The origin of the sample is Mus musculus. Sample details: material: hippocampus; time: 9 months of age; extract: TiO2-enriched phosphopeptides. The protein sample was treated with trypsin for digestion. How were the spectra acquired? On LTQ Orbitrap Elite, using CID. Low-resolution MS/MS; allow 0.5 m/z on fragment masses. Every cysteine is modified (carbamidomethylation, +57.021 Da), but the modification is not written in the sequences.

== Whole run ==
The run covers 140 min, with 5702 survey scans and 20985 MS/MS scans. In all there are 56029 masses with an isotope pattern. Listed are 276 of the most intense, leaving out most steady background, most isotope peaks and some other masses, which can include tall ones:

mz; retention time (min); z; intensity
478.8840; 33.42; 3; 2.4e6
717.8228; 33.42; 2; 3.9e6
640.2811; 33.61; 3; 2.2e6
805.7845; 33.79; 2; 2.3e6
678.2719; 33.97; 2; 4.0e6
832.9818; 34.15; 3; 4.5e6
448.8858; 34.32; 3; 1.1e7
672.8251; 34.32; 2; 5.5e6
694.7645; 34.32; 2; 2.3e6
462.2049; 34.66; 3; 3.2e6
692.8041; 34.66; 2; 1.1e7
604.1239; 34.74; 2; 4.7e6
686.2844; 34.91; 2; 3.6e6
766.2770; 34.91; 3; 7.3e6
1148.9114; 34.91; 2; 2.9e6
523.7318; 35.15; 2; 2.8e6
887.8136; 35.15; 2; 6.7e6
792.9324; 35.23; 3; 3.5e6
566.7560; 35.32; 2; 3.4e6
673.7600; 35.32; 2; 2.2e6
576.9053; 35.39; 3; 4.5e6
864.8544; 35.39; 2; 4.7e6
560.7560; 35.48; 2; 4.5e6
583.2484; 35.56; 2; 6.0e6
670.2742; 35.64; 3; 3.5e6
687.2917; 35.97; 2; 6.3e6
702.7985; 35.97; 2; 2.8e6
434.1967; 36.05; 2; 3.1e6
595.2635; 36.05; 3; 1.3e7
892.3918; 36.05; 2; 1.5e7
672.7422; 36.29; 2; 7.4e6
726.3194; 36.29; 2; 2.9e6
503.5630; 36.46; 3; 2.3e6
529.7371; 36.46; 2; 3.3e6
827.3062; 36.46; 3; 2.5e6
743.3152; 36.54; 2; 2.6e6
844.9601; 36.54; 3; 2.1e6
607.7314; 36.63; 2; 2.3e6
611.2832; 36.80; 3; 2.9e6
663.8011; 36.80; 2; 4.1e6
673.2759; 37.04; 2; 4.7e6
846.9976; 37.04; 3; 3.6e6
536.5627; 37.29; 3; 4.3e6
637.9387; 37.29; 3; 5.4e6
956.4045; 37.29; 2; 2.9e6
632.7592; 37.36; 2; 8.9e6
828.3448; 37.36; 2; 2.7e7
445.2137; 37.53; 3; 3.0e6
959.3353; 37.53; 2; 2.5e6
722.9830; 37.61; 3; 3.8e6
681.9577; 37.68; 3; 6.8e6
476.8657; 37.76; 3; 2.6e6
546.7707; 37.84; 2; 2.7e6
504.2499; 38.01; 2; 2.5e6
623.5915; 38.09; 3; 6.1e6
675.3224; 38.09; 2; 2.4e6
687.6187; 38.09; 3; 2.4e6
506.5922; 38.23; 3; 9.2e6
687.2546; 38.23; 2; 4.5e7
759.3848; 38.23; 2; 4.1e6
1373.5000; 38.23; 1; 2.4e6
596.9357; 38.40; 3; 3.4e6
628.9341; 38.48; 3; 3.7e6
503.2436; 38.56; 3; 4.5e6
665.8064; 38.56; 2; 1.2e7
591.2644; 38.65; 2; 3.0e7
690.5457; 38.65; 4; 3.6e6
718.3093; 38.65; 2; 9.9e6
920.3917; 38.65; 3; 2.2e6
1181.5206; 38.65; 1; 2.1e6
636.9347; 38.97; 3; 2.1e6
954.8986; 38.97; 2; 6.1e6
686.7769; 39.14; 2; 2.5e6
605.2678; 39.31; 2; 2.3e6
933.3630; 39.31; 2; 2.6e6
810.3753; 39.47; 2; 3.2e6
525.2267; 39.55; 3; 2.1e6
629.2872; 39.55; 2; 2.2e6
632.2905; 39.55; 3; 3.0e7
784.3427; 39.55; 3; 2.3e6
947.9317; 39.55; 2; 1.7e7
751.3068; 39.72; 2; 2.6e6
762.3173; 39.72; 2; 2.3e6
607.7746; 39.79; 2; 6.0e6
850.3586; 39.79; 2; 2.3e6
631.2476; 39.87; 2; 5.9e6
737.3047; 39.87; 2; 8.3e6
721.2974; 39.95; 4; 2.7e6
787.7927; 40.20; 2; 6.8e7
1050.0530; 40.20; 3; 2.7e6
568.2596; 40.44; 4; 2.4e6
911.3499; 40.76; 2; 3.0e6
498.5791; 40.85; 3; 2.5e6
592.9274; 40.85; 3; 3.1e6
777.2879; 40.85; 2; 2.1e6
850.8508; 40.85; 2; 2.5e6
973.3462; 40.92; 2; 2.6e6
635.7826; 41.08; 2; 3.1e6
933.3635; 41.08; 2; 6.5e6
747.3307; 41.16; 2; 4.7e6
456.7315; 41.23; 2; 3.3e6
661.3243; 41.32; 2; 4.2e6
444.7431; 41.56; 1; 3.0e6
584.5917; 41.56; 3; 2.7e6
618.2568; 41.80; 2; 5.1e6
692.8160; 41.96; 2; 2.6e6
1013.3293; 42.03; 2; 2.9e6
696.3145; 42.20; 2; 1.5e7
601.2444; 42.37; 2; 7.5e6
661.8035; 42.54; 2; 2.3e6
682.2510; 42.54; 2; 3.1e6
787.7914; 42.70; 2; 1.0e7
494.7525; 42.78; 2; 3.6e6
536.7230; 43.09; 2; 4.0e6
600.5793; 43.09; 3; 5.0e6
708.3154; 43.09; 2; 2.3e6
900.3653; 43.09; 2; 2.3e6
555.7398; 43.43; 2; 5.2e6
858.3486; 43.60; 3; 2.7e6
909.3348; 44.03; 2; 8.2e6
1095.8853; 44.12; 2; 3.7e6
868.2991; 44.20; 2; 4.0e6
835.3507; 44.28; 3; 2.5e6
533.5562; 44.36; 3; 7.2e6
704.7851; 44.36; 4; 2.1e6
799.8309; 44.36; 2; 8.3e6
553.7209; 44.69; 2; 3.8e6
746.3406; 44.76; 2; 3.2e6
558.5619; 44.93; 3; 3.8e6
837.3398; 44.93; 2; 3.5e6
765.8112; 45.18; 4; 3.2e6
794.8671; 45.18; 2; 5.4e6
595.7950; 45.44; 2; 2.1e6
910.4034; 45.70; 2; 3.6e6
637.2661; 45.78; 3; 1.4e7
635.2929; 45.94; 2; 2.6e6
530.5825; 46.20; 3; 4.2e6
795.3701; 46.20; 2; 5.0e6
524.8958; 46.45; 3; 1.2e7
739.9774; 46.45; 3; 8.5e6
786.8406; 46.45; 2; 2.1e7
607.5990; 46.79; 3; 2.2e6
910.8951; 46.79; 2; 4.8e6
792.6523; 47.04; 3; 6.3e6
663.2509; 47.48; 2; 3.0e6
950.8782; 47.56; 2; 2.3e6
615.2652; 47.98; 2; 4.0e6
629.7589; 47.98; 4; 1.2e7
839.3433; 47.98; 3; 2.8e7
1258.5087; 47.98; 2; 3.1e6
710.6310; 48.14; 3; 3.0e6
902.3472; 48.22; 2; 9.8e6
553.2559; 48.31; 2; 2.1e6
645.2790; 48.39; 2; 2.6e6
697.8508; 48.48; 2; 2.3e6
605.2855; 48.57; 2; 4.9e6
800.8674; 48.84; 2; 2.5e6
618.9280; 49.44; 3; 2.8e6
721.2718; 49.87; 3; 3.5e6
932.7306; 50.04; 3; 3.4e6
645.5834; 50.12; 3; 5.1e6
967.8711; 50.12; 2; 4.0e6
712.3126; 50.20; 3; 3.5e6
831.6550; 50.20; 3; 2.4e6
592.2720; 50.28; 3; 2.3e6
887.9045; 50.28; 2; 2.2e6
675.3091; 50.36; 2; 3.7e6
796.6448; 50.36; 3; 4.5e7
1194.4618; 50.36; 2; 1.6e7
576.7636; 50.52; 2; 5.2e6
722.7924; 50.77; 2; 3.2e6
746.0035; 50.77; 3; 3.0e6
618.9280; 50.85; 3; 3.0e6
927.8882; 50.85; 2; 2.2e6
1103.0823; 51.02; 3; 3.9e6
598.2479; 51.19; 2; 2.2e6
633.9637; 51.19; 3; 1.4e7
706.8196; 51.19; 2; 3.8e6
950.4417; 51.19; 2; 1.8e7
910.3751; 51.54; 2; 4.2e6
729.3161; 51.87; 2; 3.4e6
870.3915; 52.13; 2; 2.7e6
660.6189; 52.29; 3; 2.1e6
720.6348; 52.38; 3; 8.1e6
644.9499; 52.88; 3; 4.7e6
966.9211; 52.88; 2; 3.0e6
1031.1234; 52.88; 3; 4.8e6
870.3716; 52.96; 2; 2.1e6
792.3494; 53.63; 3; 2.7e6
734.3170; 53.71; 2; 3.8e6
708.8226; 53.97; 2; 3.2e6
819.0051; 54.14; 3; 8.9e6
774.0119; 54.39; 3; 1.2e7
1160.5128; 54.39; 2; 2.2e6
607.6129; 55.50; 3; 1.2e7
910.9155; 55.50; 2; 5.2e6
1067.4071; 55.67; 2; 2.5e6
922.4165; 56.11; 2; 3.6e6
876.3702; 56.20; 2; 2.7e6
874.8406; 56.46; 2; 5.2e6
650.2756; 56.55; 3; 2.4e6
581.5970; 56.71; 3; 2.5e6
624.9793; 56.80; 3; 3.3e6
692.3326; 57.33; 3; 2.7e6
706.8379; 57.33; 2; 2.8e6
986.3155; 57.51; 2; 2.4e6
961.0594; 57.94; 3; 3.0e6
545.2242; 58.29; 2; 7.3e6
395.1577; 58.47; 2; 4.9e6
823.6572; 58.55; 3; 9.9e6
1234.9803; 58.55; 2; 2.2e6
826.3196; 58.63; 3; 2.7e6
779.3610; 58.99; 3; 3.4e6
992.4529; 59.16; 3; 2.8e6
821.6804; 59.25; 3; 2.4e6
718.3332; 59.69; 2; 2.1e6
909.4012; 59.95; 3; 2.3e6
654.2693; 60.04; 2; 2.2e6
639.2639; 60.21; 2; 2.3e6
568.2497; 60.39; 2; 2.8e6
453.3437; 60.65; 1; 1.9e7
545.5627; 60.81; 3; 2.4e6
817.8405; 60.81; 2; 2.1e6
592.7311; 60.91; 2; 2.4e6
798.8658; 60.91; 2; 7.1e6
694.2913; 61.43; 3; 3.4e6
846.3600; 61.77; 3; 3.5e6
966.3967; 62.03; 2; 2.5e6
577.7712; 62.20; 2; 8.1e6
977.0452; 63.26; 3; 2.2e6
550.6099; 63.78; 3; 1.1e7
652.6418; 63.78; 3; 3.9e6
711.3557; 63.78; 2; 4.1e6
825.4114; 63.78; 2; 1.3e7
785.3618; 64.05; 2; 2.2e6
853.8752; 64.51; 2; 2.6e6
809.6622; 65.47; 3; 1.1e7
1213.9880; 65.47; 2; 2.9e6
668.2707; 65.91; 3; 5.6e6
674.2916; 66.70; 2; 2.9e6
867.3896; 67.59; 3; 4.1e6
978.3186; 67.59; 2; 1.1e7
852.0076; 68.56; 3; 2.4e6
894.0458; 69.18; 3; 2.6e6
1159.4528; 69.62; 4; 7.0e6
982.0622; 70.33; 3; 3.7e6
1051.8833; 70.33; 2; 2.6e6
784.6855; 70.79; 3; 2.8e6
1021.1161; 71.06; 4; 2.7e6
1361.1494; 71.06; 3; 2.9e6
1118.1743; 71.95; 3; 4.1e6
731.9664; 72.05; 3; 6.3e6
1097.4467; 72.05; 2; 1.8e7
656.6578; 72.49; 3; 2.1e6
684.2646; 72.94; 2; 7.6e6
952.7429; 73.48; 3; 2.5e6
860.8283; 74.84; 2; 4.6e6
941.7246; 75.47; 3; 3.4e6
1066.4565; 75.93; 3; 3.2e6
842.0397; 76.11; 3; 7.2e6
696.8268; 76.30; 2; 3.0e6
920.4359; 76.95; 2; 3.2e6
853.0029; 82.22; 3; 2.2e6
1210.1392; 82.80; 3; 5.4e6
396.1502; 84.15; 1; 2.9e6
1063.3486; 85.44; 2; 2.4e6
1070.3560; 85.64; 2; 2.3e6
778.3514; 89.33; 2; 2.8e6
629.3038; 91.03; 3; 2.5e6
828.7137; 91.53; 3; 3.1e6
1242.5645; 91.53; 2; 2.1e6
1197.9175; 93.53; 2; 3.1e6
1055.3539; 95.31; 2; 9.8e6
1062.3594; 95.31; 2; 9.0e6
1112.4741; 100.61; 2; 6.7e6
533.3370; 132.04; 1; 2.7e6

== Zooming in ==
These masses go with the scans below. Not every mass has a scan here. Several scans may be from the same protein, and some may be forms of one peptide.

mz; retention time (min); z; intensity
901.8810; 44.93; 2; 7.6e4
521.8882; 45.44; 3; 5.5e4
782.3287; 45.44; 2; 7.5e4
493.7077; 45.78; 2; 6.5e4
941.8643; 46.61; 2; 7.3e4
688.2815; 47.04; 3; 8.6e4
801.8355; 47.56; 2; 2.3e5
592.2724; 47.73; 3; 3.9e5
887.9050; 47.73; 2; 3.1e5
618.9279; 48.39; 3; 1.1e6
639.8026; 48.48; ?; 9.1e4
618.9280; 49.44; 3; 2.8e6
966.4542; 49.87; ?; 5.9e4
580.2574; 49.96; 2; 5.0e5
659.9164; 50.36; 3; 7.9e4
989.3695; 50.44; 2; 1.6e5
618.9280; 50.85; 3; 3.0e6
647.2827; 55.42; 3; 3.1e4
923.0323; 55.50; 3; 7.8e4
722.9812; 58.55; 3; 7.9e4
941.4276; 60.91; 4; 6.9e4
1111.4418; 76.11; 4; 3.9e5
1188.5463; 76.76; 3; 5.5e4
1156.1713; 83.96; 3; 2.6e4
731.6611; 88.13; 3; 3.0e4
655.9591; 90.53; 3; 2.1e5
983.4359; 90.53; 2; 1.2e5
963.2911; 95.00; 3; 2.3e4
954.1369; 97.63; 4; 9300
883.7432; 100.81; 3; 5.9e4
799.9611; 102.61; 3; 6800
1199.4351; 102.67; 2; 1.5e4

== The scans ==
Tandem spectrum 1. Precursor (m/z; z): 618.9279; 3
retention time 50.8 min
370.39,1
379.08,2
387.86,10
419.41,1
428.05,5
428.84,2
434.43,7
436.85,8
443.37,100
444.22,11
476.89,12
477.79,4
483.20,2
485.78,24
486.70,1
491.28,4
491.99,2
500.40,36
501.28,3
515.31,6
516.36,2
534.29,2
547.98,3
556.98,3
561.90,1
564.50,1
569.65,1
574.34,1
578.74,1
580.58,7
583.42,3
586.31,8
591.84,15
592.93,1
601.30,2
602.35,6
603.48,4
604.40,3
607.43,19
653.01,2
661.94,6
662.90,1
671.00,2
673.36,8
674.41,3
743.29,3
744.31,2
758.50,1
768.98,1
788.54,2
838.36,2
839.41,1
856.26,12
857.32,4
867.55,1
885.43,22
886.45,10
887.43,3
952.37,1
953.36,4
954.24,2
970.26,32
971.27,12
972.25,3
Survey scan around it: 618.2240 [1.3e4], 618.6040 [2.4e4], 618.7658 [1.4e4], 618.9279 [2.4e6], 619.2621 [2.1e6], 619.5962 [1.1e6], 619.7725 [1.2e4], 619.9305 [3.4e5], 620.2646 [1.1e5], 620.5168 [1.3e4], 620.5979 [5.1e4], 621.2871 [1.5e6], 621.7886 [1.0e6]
Proposed peptides:
  S(ph)HSS(ph)PSLNPDASPVTAK, probability 45%
  SHS(ph)S(ph)PSLNPDASPVTAK, probability 25%
  S(ph)HS(ph)SPSLNPDASPVTAK, probability 15%
  SHSS(ph)PS(ph)LNPDASPVTAK, probability 5%
Ions assigned, assuming the first: {"436.85": "b8-98^2", "443.37": "y9^2", "476.89": "b8-18^2", "485.78": "b8^2", "500.40": "y10^2", "515.31": "y5", "516.36": "y5 iso1", "534.29": "b9^2", "556.98": "y11^2", "591.84": "b10^2", "602.35": "y6", "673.36": "y7", "674.41": "y7 iso1", "743.29": "b6", "744.31": "b6 iso1", "788.54": "y8", "856.26": "b7", "857.32": "b7 iso1", "885.43": "y9", "886.45": "y9 iso1", "970.26": "b8", "971.27": "b8 iso1"}

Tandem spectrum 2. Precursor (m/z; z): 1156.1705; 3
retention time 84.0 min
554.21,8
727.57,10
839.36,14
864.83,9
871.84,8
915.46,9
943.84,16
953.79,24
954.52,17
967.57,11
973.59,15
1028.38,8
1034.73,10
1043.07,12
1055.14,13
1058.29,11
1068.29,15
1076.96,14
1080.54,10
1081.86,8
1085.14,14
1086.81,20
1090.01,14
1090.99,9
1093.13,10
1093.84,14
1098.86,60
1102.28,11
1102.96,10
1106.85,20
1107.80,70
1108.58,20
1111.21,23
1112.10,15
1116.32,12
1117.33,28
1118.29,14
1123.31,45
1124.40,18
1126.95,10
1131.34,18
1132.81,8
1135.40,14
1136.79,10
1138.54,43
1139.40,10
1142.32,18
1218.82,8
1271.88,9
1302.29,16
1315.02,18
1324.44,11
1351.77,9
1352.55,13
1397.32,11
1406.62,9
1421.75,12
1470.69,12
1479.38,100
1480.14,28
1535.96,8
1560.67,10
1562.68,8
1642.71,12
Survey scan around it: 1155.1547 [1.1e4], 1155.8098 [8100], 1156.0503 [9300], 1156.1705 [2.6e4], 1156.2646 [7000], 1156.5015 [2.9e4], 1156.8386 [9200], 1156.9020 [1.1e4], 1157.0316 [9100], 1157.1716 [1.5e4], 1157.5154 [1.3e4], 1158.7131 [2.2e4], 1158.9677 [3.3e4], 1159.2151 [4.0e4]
Proposed peptides:
  DLPAIPGVTS(ph)PTSDEPPMQASQSQLPSS(ph)PEDK, probability 55%
  DLPAIPGVTS(ph)PTSDEPPMQASQSQLPS(ph)SPEDK, probability 10%
  DLPAIPGVTSPTS(ph)DEPPMQASQSQLPSS(ph)PEDK, probability 5%
Ions assigned, assuming the first: {"727.57": "y13^2", "839.36": "y7", "943.84": "b18^2", "953.79": "y17^2", "1043.07": "b20^2", "1080.54": "y9", "1086.81": "b21^2", "1123.31": "precursor-98^3", "1302.29": "y23^2", "1315.02": "b25^2", "1352.55": "y24^2", "1406.62": "b27^2", "1479.38": "y27^2", "1535.96": "y28^2", "1560.67": "b15"}

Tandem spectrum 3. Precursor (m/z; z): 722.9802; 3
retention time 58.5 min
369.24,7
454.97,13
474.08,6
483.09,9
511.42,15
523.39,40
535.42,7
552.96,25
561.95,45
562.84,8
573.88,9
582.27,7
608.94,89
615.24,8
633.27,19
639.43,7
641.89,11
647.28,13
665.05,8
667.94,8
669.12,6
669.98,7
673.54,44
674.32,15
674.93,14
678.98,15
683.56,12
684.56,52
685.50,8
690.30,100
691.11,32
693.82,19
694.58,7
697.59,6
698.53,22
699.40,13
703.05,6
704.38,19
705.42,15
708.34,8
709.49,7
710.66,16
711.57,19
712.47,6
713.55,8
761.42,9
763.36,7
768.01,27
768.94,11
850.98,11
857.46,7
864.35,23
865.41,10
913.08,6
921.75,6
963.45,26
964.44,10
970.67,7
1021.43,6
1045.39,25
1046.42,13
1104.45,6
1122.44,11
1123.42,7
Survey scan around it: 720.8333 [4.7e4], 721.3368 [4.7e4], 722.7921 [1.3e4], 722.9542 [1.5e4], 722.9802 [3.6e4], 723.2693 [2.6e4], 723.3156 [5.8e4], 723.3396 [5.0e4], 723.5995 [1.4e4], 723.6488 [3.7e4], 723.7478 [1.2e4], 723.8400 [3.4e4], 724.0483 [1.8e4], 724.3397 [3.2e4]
Proposed peptides:
  DEHGGHQFLTPDEAPS(ph)PPR, probability 99%
Ions assigned: {"369.24": "y3", "454.97": "b8^2", "511.42": "b9^2", "523.39": "y9^2", "535.42": "y5-98", "552.96": "b10-18^2", "561.95": "b10^2", "573.88": "y10^2", "615.24": "b6-18 or y5-18", "633.27": "y5 or b6", "641.89": "y17^3", "667.94": "b12^2", "684.56": "y18^3", "690.30": "precursor-98^3", "704.38": "y6", "761.42": "b7", "768.01": "b14^2 or y13^2", "850.98": "b16-98^2", "913.08": "y17-98^2", "1021.43": "b9", "1045.39": "y9", "1046.42": "y9 iso1", "1104.45": "b10-18", "1122.44": "b10", "1123.42": "b10 iso1"}

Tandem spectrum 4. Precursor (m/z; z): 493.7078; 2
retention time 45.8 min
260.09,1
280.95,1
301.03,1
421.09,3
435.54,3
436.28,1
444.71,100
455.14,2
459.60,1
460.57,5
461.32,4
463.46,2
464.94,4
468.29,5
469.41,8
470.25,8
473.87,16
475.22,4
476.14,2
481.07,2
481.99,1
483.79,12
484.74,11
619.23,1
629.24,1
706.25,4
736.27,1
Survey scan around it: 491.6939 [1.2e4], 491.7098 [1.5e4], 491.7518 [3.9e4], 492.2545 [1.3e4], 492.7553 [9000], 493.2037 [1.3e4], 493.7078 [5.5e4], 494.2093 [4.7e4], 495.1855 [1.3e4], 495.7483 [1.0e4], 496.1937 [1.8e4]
Proposed peptides:
  S(ph)LSDEDLK, probability 70%
  T(ph)VSEDDLK, probability 20%
Ions assigned, assuming the first: {"444.71": "precursor-98^2", "464.94": "b4-18", "629.24": "b6-98", "706.25": "y6"}

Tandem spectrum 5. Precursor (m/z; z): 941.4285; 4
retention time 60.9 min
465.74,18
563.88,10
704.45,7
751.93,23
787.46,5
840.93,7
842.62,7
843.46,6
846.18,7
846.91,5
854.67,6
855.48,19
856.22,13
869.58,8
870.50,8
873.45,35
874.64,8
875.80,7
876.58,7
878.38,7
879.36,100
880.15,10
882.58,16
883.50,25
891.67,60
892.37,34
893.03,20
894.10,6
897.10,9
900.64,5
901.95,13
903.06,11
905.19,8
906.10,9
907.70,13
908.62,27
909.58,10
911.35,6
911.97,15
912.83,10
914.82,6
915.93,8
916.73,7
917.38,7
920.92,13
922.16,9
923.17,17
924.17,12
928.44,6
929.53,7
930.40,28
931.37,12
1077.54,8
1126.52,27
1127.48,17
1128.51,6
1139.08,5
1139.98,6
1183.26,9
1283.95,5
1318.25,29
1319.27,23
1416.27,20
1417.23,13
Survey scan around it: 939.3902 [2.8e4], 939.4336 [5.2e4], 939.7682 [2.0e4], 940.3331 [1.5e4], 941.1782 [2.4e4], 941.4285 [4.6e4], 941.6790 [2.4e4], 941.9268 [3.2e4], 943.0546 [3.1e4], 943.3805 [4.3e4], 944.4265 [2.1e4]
Proposed peptides:
  S(ph)PSSSPSSSAPEPQHSEHNLAAVAQAPVPEATGGAGDR with an M+2 precursor, probability 30%
  SPSSS(ph)PSSSAPEPQHSEHNLAAVAQAPVPEATGGAGDR with an M+2 precursor, probability 15%
  SPSSSPSSS(ph)APEPQHSEHNLAAVAQAPVPEATGGAGDR with an M+2 precursor, probability 5%
Ions assigned, assuming the first: {"465.74": "y10^2", "563.88": "y12^2", "704.45": "y8", "856.22": "a9", "879.36": "b26^3", "930.40": "y10", "931.37": "y10 iso1", "1126.52": "y12", "1127.48": "y12 iso1", "1183.26": "b23^2", "1318.25": "b26^2", "1416.27": "b28^2"}

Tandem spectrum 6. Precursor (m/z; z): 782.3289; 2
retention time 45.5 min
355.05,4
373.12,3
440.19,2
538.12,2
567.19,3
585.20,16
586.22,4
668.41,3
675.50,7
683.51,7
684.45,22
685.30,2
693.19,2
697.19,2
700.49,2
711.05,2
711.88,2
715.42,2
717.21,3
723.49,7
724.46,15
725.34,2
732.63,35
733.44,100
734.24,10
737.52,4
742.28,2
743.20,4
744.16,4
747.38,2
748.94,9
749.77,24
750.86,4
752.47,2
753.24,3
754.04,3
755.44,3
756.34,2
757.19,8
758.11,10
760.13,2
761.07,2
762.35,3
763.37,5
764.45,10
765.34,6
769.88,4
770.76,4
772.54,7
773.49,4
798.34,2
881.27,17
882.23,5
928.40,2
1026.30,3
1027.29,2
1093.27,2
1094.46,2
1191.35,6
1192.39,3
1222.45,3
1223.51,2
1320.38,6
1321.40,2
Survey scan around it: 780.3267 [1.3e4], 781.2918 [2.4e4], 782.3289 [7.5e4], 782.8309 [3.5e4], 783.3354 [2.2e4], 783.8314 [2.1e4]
Proposed peptides:
  TIRS(ph)PYT(ph)PDEPK, probability 85%
  T(ph)IRSPYT(ph)PDEPK, probability 10%
Ions assigned, assuming the first: {"355.05": "y3-18", "373.12": "y3", "440.19": "b4-98", "538.12": "b4", "567.19": "y5-18", "585.20": "y5", "586.22": "y5 iso1", "668.41": "y6-98", "700.49": "b6-98", "733.44": "precursor-98^2", "798.34": "b6", "881.27": "b7-98", "882.23": "b7-98 iso1", "928.40": "y8-98", "1026.30": "y8", "1027.29": "y8 iso1", "1093.27": "b9-98", "1191.35": "b9", "1192.39": "b9 iso1", "1222.45": "b10-98", "1223.51": "b10-98 iso1", "1320.38": "b10", "1321.40": "b10 iso1"}

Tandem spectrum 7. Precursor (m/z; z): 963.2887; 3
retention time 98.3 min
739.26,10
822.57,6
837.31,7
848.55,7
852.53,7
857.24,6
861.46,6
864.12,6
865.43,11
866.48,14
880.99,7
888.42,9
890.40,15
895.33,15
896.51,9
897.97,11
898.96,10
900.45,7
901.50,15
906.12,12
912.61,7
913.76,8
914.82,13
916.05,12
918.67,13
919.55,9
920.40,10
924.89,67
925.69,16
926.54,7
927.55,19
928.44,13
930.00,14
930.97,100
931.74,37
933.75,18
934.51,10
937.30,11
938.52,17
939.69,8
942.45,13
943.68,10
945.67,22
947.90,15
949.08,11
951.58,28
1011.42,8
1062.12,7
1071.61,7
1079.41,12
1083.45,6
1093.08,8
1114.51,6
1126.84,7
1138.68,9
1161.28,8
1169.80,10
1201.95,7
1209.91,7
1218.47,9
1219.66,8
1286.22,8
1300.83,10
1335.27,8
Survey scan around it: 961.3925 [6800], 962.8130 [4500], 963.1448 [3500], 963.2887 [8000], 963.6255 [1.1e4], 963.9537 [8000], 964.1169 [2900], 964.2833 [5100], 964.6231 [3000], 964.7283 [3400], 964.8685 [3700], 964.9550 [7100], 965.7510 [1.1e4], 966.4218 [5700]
Proposed peptides: unassigned

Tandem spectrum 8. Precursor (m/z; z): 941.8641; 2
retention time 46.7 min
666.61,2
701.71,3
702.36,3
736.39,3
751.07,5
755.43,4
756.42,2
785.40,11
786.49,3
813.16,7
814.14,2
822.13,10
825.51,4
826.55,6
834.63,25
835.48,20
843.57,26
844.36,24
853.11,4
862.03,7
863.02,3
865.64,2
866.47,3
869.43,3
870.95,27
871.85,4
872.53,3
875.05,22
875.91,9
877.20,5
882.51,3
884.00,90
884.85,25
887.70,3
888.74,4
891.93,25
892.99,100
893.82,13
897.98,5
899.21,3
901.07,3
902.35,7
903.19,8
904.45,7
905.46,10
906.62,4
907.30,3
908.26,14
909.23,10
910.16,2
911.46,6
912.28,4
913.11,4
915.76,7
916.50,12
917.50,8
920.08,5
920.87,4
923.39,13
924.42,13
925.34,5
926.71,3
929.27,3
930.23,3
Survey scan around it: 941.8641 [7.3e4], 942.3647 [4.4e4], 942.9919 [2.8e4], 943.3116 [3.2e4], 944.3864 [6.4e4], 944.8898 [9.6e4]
Proposed peptides:
  NTS(ph)AS(ph)DEDERLSVGSR, probability 25%
  NTS(ph)ASDEDERLS(ph)VGSR, probability 15%
  NTS(ph)ASDEDERLSVGS(ph)R, probability 15%
  NTSAS(ph)DEDERLS(ph)VGSR, probability 10%
Ions assigned, assuming the first: {"892.99": "precursor-98^2"}

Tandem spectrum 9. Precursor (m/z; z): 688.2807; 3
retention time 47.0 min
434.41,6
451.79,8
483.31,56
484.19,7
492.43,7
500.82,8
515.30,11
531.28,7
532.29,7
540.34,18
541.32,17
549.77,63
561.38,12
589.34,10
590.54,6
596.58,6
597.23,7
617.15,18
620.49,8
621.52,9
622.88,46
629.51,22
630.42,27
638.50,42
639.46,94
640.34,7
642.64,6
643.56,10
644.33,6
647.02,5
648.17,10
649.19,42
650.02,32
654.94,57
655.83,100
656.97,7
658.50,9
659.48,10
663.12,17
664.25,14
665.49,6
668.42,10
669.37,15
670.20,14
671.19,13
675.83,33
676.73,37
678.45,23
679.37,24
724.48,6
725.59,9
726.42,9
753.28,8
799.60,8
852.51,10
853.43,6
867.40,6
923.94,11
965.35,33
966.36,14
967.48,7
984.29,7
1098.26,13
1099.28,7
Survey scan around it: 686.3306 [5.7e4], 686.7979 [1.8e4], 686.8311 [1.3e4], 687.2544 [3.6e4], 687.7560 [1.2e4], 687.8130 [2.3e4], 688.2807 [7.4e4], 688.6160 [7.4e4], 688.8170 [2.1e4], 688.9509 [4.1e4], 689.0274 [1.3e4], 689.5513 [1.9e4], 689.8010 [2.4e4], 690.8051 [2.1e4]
Proposed peptides:
  KS(ph)HSS(ph)PSLNPDAS(ph)PVTAK, probability 40%
  KSHS(ph)S(ph)PSLNPDAS(ph)PVTAK, probability 30%
  KS(ph)HS(ph)SPSLNPDAS(ph)PVTAK, probability 10%
  KSHSS(ph)PS(ph)LNPDAS(ph)PVTAK, probability 5%
Ions assigned, assuming the first: {"434.41": "y9-98^2", "483.31": "y9^2", "500.82": "b9-98^2", "515.30": "y5", "531.28": "y10-18^2", "540.34": "y10^2", "589.34": "b10-18^2 or b5-98", "642.64": "b12-98^2", "655.83": "precursor-98^3", "753.28": "y7", "867.40": "y9-98", "965.35": "y9", "984.29": "b8", "1098.26": "b9", "1099.28": "b9 iso1"}

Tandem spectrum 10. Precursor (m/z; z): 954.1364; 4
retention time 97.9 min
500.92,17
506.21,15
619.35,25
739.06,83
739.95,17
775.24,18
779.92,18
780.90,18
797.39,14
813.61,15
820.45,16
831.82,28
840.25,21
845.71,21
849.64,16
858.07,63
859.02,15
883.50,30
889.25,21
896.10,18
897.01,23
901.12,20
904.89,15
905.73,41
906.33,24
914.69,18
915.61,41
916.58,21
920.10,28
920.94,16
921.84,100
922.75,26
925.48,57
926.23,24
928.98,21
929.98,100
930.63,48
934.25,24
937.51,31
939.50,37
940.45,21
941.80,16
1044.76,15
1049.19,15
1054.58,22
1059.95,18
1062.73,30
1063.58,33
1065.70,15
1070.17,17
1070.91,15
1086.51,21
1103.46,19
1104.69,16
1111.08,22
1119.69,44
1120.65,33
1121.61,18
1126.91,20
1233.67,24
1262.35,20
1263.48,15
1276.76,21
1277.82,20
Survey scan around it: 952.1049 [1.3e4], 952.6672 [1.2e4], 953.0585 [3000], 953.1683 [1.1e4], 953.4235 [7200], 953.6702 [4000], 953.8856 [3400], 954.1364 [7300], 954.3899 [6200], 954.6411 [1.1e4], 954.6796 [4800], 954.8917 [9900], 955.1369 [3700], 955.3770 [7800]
Proposed peptides:
  AEEEECENDGVGGSLLCSYGT(ph)PPDS(ph)PGNLLSFPR, probability 75%
  AEEEECENDGVGGSLLCS(ph)YGTPPDS(ph)PGNLLSFPR, probability 10%
Ions assigned, assuming the first: {"500.92": "y9^2", "506.21": "y4", "619.35": "y5", "739.06": "y13^2", "858.07": "y15^2", "925.48": "b17^2", "929.98": "precursor-98^4", "939.50": "y16^2", "1119.69": "y19^2", "1262.35": "b11", "1263.48": "b11 iso1", "1276.76": "y23^2"}

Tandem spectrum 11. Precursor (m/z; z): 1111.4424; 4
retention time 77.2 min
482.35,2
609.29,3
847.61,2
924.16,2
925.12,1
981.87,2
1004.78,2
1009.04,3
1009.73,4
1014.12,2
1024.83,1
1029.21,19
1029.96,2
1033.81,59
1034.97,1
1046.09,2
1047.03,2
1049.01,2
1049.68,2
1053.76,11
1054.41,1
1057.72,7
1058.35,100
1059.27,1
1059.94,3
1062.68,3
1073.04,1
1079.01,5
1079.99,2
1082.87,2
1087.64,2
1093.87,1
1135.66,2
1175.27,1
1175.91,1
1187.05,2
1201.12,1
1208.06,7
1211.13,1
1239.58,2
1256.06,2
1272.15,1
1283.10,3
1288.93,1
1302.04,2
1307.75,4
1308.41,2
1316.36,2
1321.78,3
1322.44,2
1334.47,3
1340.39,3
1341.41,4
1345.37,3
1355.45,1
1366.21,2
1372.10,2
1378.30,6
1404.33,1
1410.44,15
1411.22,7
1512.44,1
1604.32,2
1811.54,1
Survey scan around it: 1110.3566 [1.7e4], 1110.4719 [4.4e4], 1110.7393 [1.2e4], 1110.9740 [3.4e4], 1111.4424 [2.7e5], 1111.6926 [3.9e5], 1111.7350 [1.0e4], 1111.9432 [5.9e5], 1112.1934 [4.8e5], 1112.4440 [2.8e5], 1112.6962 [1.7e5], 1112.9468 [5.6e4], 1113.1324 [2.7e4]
Proposed peptides: unassigned

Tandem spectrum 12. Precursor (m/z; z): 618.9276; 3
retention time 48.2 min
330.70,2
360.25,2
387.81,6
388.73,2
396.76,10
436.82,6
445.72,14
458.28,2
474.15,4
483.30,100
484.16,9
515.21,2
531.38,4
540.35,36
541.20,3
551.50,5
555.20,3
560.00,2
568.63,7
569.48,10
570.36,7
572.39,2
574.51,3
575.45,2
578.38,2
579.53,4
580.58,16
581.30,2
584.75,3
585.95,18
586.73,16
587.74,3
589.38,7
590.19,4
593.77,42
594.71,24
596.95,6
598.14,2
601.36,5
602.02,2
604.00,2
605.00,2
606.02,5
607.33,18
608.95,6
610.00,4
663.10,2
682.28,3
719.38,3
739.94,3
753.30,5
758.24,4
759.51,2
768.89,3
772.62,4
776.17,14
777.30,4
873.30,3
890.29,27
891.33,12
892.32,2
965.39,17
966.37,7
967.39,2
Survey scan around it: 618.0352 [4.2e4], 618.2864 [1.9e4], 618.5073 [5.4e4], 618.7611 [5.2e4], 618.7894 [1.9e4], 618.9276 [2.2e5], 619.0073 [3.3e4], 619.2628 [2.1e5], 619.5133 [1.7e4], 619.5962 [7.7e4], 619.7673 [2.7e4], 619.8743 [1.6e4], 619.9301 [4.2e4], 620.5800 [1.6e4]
Proposed peptides:
  SHSS(ph)PSLNPDAS(ph)PVTAK, probability 55%
  S(ph)HSSPSLNPDAS(ph)PVTAK, probability 25%
  SHS(ph)SPSLNPDAS(ph)PVTAK, probability 15%
Ions assigned, assuming the first: {"396.76": "b8-98^2", "445.72": "b8^2", "483.30": "y9^2", "515.21": "y5", "540.35": "y10^2", "663.10": "b6", "682.28": "y6", "753.30": "y7", "776.17": "b7", "777.30": "b7 iso1", "890.29": "b8", "891.33": "b8 iso1", "965.39": "y9", "966.37": "y9 iso1"}

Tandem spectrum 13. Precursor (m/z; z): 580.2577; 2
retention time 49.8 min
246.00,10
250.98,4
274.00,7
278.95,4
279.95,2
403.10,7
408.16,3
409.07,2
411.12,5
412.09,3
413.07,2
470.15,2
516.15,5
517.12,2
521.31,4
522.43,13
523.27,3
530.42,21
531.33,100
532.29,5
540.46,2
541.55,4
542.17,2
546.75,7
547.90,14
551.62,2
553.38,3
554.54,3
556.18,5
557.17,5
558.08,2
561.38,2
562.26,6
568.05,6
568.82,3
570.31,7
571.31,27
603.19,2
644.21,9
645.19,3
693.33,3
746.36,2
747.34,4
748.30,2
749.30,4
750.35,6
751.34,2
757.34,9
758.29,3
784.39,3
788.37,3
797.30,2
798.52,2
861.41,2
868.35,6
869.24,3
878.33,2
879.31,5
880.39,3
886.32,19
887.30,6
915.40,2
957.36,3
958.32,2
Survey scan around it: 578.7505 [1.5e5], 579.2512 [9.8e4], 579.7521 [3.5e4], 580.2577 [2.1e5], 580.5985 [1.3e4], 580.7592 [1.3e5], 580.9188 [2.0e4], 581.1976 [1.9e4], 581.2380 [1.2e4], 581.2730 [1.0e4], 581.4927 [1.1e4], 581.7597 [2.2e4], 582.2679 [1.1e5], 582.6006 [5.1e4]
Proposed peptides:
  CIELSSGS(ph)VK, probability 95%
Ions assigned: {"246.00": "a2 or y2", "274.00": "b2", "403.10": "b3", "413.07": "y3", "470.15": "y4", "516.15": "b4", "517.12": "b4 iso1", "531.33": "precursor-98^2", "557.17": "y5", "558.08": "y5 iso1", "571.31": "precursor-18^2", "603.19": "b5", "644.21": "y6", "645.19": "y6 iso1", "747.34": "b7", "748.30": "b7 iso1", "757.34": "y7", "758.29": "y7 iso1", "788.37": "y8-98", "868.35": "y8-18", "886.32": "y8", "887.30": "y8 iso1", "915.40": "b9-98"}

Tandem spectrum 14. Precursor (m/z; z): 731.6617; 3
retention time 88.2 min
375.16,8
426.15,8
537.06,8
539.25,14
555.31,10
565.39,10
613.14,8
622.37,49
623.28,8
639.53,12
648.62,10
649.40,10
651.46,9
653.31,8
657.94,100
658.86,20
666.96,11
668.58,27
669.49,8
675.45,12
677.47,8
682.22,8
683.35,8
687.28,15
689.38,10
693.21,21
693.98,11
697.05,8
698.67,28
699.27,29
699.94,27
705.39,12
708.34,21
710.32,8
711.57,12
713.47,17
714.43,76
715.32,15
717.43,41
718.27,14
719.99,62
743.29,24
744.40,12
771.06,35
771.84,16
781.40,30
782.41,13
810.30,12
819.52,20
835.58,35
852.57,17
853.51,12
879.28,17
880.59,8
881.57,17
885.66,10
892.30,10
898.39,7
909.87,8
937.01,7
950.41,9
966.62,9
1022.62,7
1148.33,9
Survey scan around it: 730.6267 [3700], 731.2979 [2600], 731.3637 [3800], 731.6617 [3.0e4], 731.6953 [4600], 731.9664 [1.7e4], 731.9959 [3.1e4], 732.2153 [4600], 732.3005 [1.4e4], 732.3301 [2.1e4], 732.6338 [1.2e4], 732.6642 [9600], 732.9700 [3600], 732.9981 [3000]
Proposed peptides:
  SGS(ph)IVELLAGGGSSCS(ph)PVLSR, probability 45%
  SGS(ph)IVELLAGGGSSCSPVLS(ph)R, probability 20%
  S(ph)GSIVELLAGGGSSCS(ph)PVLSR, probability 20%
  S(ph)GSIVELLAGGGSSCSPVLS(ph)R, probability 10%
Ions assigned, assuming the first: {"375.16": "y3", "426.15": "b5-98", "537.06": "y9^2", "555.31": "b6-98", "565.39": "y10^2", "613.14": "y12-18^2", "622.37": "y12^2", "639.53": "b14-18^2", "653.31": "b6", "657.94": "y13^2", "699.27": "precursor-98^3", "714.43": "y14^2", "771.06": "y15^2", "781.40": "b8-98", "782.41": "b8-98 iso1", "835.58": "y16^2", "852.57": "b9-98", "879.28": "b8", "898.39": "y7", "909.87": "b18^2", "950.41": "b9", "966.62": "b19^2 or b11-98"}

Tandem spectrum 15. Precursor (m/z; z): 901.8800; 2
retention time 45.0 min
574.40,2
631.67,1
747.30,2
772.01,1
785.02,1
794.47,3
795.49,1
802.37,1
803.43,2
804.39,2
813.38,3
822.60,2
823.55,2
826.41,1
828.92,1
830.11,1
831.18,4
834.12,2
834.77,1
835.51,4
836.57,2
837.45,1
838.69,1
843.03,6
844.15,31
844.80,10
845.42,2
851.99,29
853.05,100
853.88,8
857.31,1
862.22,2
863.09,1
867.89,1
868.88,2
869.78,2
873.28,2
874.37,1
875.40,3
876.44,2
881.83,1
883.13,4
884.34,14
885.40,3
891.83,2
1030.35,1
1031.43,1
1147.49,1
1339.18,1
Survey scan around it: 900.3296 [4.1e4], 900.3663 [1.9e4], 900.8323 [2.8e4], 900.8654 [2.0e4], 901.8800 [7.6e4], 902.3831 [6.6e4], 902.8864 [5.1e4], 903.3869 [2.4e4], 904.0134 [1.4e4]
Proposed peptides:
  NTS(ph)ASDEDERLSVGSR, probability 45%
  NTSAS(ph)DEDERLSVGSR, probability 35%
  NT(ph)SASDEDERLSVGSR, probability 5%
Ions assigned, assuming the first: {"574.40": "y10^2", "794.47": "y14^2", "802.37": "b8-98", "844.80": "y15^2", "853.05": "precursor-98^2", "883.13": "b8-17"}

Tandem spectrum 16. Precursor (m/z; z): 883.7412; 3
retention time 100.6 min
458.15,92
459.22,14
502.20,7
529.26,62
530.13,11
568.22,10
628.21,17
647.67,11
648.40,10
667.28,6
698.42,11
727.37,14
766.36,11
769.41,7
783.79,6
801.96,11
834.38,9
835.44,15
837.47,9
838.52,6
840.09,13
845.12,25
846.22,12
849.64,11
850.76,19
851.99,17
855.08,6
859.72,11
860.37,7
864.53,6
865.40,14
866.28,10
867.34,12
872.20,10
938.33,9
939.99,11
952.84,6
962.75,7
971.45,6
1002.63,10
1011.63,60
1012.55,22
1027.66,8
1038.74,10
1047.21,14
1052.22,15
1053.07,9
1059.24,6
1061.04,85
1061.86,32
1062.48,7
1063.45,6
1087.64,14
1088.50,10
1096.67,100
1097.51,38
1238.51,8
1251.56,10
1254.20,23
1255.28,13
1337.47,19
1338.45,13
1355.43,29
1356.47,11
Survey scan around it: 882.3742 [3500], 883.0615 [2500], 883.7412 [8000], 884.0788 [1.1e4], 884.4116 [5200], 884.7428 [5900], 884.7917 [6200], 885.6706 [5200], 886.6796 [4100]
Proposed peptides:
  TGLCSPEDNS(ph)LTPLLDEVVAPEGR, probability 55%
  TGLCS(ph)PEDNSLTPLLDEVVAPEGR, probability 30%
Ions assigned, assuming the first: {"458.15": "y4", "459.22": "y4 iso1", "529.26": "y5", "530.13": "y5 iso1", "628.21": "y6", "647.67": "y12^2", "698.42": "y13^2", "727.37": "y7", "783.79": "b14^2", "840.09": "b15^2", "860.37": "b8", "971.45": "y9", "1011.63": "b18^2", "1061.04": "b19^2", "1087.64": "b20-18^2", "1096.67": "b20^2", "1238.51": "b23^2", "1337.47": "b12-18", "1338.45": "b12-18 iso1", "1355.43": "b12", "1356.47": "b12 iso1"}

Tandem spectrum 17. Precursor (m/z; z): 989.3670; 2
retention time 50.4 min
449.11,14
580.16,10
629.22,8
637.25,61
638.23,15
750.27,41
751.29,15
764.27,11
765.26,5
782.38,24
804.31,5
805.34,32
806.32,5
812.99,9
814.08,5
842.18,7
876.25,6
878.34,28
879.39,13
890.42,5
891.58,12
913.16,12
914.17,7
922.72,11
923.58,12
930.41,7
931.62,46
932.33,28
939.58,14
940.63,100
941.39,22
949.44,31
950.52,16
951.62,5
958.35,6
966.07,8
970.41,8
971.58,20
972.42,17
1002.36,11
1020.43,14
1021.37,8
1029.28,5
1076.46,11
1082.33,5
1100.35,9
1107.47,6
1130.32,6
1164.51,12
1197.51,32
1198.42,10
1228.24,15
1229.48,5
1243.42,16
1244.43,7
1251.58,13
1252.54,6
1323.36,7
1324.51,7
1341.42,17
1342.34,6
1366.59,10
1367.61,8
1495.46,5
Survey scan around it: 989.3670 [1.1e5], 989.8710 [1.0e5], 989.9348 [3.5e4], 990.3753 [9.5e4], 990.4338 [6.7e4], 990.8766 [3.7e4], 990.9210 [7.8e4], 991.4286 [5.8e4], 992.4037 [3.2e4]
Proposed peptides:
  S(ph)GEEEDSGSAAQLGMCNR, probability 98%
Ions assigned: {"449.11": "y3", "580.16": "y4", "629.22": "b6-98", "637.25": "y5", "638.23": "y5 iso1", "750.27": "y6", "751.29": "y6 iso1", "812.99": "y15^2", "878.34": "y7", "879.39": "y7 iso1", "932.33": "y8-17", "940.63": "precursor-98^2", "949.44": "y8", "950.52": "y8 iso1", "958.35": "b9", "1002.36": "b11-98", "1020.43": "y9", "1021.37": "y9 iso1", "1029.28": "b10", "1082.33": "b11-18", "1100.35": "b11", "1107.47": "y10", "1130.32": "b12-98", "1164.51": "y11", "1228.24": "b12", "1243.42": "b13-98", "1244.43": "b13-98 iso1", "1251.58": "y12", "1252.54": "y12 iso1", "1323.36": "b13-18", "1341.42": "b13", "1342.34": "b13 iso1", "1366.59": "y13", "1367.61": "y13 iso1", "1495.46": "y14"}

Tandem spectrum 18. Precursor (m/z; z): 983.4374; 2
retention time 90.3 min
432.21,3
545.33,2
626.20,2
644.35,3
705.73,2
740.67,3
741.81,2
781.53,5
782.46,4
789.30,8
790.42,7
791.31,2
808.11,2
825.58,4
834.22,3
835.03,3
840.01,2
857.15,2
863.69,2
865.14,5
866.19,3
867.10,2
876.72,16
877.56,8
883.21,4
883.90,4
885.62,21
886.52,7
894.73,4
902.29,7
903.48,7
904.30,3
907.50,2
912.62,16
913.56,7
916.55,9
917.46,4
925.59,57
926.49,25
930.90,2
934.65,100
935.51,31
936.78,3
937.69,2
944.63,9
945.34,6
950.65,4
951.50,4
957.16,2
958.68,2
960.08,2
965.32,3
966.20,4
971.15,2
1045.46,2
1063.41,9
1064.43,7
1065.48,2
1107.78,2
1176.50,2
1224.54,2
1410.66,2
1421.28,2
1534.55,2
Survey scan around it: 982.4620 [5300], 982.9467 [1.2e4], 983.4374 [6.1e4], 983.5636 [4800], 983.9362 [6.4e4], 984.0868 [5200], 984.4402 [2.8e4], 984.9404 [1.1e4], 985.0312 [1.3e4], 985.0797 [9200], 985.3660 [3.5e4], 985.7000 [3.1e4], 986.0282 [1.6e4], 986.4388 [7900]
Proposed peptides:
  SLSTS(ph)GES(ph)LYHVLGLDK, probability 90%
Ions assigned: {"432.21": "y4", "545.33": "y5", "781.53": "y7", "789.30": "y13^2", "934.65": "precursor-98^2", "944.63": "y8", "1224.54": "b11-98", "1534.55": "b13"}

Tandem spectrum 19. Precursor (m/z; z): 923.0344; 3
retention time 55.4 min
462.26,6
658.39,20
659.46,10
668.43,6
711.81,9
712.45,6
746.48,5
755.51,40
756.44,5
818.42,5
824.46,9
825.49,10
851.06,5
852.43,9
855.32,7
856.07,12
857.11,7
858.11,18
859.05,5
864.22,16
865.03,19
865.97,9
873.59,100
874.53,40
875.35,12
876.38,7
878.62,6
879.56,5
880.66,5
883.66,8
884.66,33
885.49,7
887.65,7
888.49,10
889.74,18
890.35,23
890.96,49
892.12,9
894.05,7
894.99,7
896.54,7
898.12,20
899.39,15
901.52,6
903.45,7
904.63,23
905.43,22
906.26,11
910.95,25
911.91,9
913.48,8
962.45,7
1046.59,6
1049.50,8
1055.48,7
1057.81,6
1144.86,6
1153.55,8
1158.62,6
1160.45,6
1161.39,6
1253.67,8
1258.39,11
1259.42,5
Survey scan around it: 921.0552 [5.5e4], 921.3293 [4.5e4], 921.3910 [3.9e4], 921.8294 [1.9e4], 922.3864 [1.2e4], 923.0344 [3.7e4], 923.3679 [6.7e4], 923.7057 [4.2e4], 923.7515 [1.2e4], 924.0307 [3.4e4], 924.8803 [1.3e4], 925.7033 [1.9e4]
Proposed peptides:
  GNS(ph)LDSDECSLSSGTQSSGCPVAESR, probability 55%
  GNSLDS(ph)DECSLSSGTQSSGCPVAESR, probability 40%
Ions assigned, assuming the first: {"462.26": "y4", "658.39": "y6", "659.46": "y6 iso1", "711.81": "y14^2", "755.51": "y15^2", "818.42": "y7", "855.32": "y17^2", "890.35": "precursor-98^3", "898.12": "b8 or b18-98^2", "903.45": "b17^2", "962.45": "y9", "1049.50": "y10", "1153.55": "b22^2", "1158.62": "y22^2", "1253.67": "b24^2", "1258.39": "b11", "1259.42": "b11 iso1"}

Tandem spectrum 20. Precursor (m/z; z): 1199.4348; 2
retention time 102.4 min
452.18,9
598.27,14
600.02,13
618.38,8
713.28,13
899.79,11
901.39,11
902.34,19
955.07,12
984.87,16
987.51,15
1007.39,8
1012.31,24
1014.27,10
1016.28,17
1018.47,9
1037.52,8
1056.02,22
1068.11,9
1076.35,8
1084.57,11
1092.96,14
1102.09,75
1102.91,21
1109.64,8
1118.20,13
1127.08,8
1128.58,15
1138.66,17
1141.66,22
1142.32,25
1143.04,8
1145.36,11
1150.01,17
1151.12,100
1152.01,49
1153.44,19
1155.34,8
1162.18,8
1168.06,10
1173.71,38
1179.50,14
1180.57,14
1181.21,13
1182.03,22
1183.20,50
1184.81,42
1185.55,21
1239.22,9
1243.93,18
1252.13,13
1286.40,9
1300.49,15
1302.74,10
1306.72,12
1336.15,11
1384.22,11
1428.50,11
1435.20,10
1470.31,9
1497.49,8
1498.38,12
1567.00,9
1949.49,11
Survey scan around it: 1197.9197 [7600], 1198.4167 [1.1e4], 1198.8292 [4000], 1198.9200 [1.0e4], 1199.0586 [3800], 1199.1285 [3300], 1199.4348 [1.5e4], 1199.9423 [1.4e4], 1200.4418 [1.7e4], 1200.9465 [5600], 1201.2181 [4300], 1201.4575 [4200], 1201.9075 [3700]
Proposed peptides:
  DLFELDS(ph)S(ph)EGEDSTDFFER, probability 98%
Ions assigned: {"598.27": "y4", "618.38": "b5", "713.28": "y5", "901.39": "y7", "1016.28": "y8", "1076.35": "y17-18^2", "1092.96": "y18-98^2", "1145.36": "y9", "1155.34": "b10-98", "1185.55": "y10-17", "1497.49": "b12", "1498.38": "y12"}

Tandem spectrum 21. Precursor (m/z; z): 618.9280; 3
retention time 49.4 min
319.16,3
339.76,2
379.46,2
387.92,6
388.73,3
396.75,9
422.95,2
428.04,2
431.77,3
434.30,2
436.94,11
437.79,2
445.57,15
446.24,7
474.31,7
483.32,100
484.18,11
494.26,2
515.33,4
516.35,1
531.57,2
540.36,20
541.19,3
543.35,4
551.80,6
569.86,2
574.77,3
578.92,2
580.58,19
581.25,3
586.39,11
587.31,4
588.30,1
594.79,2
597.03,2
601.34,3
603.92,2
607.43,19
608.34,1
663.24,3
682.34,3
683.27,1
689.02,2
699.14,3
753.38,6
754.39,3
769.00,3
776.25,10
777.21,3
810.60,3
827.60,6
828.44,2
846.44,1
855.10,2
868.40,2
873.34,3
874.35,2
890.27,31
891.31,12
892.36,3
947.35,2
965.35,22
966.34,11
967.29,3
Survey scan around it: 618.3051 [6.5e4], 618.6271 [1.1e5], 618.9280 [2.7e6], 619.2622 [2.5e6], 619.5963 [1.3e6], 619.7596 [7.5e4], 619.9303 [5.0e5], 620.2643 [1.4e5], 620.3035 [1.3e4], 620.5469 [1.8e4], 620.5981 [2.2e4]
Proposed peptides:
  S(ph)HSSPSLNPDAS(ph)PVTAK, probability 50%
  SHSS(ph)PSLNPDAS(ph)PVTAK, probability 30%
  SHS(ph)SPSLNPDAS(ph)PVTAK, probability 15%
Ions assigned, assuming the first: {"319.16": "y3", "339.76": "b7-98^2", "396.75": "b8-98^2", "436.94": "b8-18^2 or b8-17^2", "445.57": "b8^2 or b9-98^2", "483.32": "y9^2", "494.26": "b9^2", "515.33": "y5", "516.35": "y5 iso1", "540.36": "y10^2", "551.80": "b10^2", "586.39": "precursor-98^3", "663.24": "b6", "682.34": "y6", "753.38": "y7", "754.39": "y7 iso1", "776.25": "b7", "777.21": "b7 iso1", "868.40": "y8", "890.27": "b8", "891.31": "b8 iso1", "947.35": "y9-18", "965.35": "y9", "966.34": "y9 iso1"}

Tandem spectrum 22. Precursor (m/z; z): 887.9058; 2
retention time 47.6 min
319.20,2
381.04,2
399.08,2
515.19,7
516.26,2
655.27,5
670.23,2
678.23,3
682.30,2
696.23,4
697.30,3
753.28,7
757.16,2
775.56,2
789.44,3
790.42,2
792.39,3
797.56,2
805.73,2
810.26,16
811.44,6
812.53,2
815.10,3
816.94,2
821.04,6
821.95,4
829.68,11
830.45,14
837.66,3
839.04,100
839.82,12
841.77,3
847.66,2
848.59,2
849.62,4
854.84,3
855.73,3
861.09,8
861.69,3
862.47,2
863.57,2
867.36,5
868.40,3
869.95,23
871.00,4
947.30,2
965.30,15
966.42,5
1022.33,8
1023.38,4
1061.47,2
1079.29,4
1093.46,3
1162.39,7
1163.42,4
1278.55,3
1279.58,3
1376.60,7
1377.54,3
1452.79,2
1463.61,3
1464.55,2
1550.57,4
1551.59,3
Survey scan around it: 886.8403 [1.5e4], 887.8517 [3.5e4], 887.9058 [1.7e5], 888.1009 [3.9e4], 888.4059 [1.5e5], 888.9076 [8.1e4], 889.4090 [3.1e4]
Proposed peptides:
  SHSSPSLNPDAS(ph)PVTAK, probability 99%
Ions assigned: {"381.04": "b4-18", "399.08": "b4", "515.19": "y5", "516.26": "y5 iso1", "655.27": "y7-98", "678.23": "b7-18", "682.30": "y6", "696.23": "b7", "753.28": "y7", "792.39": "b8-18", "810.26": "b8", "811.44": "b8 iso1", "839.04": "precursor-98^2", "867.36": "y9-98", "947.30": "y9-18", "965.30": "y9", "966.42": "y9 iso1", "1022.33": "b10", "1023.38": "b10 iso1", "1079.29": "y10", "1093.46": "b11", "1162.39": "b12-98", "1163.42": "b12-98 iso1", "1278.55": "y13-98", "1376.60": "y13", "1377.54": "y13 iso1", "1463.61": "y14", "1464.55": "y14 iso1", "1550.57": "y15", "1551.59": "y15 iso1"}

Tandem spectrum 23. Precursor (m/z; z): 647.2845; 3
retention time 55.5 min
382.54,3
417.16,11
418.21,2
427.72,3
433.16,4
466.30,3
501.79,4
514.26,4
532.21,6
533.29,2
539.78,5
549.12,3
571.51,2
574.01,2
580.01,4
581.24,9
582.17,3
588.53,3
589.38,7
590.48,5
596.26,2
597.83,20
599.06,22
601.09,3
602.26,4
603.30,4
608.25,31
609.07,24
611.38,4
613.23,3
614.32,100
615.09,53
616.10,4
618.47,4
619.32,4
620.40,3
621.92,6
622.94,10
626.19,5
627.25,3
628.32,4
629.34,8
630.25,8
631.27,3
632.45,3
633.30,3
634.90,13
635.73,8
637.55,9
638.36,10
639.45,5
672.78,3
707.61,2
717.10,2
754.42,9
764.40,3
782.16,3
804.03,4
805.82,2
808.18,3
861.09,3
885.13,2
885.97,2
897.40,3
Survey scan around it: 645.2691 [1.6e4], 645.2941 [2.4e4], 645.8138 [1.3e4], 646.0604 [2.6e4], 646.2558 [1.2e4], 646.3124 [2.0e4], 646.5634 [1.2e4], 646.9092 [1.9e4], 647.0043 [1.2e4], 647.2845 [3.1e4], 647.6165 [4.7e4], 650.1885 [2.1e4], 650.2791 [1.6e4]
Proposed peptides:
  EPADLDPEAAS(ph)PAYSQAK, probability 90%
Ions assigned: {"417.16": "y8-98^2", "433.16": "y4", "596.26": "y5", "614.32": "precursor-98^3", "637.55": "b12^2", "754.42": "b14^2"}

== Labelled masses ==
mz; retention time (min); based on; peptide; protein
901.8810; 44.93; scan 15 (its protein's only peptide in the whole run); NTS(ph)ASDEDERLSVGSR (site uncertain); Lrrfip1 (or a close relative) (rests on one peptide)
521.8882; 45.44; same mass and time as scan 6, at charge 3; TIRS(ph)PYT(ph)PDEPK (site uncertain); Apba1
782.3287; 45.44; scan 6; TIRS(ph)PYT(ph)PDEPK (site uncertain); Apba1
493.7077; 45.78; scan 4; S(ph)LSDEDLK (uncertain); Psd3, if the peptide is right
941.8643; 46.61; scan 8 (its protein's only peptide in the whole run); NTS(ph)AS(ph)DEDERLSVGSR (only a guess); Lrrfip1 (or a close relative), if the peptide is right (rests on one peptide)
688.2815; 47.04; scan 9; KS(ph)HSS(ph)PSLNPDAS(ph)PVTAK (site uncertain); Psd3
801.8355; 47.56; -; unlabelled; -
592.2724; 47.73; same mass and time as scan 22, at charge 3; SHSSPSLNPDAS(ph)PVTAK; Psd3
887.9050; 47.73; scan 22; SHSSPSLNPDAS(ph)PVTAK; Psd3
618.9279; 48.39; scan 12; SHSS(ph)PSLNPDAS(ph)PVTAK (site uncertain); Psd3
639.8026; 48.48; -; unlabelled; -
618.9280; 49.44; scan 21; S(ph)HSSPSLNPDAS(ph)PVTAK (site uncertain); Psd3
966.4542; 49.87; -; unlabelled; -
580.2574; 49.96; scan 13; CIELSSGS(ph)VK; Atp1a3
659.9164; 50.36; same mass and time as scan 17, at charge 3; S(ph)GEEEDSGSAAQLGMCNR; Htt
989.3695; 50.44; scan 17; S(ph)GEEEDSGSAAQLGMCNR; Htt
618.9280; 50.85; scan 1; S(ph)HSS(ph)PSLNPDASPVTAK (site uncertain); Psd3
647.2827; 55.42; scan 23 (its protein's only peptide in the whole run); EPADLDPEAAS(ph)PAYSQAK; Myo18a (rests on one peptide)
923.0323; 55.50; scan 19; GNS(ph)LDSDECSLSSGTQSSGCPVAESR (site uncertain); Tiam2
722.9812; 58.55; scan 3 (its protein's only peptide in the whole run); DEHGGHQFLTPDEAPS(ph)PPR; Zdhhc14 (rests on one peptide)
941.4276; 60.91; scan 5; S(ph)PSSSPSSSAPEPQHSEHNLAAVAQAPVPEATGGAGDR with an M+2 precursor (only a guess); Ripor1, if the peptide is right
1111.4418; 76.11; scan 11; unlabelled; -
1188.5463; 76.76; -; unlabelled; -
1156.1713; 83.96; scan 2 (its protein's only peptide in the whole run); DLPAIPGVTS(ph)PTSDEPPMQASQSQLPSS(ph)PEDK (uncertain); Eif4ebp1, if the peptide is right (rests on one peptide)
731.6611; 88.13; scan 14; SGS(ph)IVELLAGGGSSCS(ph)PVLSR (site uncertain); Htt
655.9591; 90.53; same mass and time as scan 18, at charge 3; SLSTS(ph)GES(ph)LYHVLGLDK; Dnajc5
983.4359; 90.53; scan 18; SLSTS(ph)GES(ph)LYHVLGLDK; Dnajc5
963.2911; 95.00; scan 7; unlabelled; -
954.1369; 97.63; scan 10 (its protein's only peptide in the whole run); AEEEECENDGVGGSLLCSYGT(ph)PPDS(ph)PGNLLSFPR (uncertain); Pip4k2b, if the peptide is right (rests on one peptide)
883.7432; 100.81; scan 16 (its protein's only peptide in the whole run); TGLCSPEDNS(ph)LTPLLDEVVAPEGR (site uncertain); Fam171a2 (rests on one peptide)
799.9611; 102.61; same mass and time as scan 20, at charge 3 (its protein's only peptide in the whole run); DLFELDS(ph)S(ph)EGEDSTDFFER; Noc2l (rests on one peptide)
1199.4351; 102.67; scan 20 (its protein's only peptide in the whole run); DLFELDS(ph)S(ph)EGEDSTDFFER; Noc2l (rests on one peptide)

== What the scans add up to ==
- Scans 1, 9, 12, 21 and 22: 2 peptides of PH and SEC7 domain-containing protein 3 (Psd3, Q2PFD7). These scans cover residues 997-1014 of its 1037 residues. Scan 4 may belong here too.
- Scans 14 and 17: 2 peptides of Huntingtin (Htt, P42859). These scans cover residues 396-416 and 1853-1870 of its 3119 residues.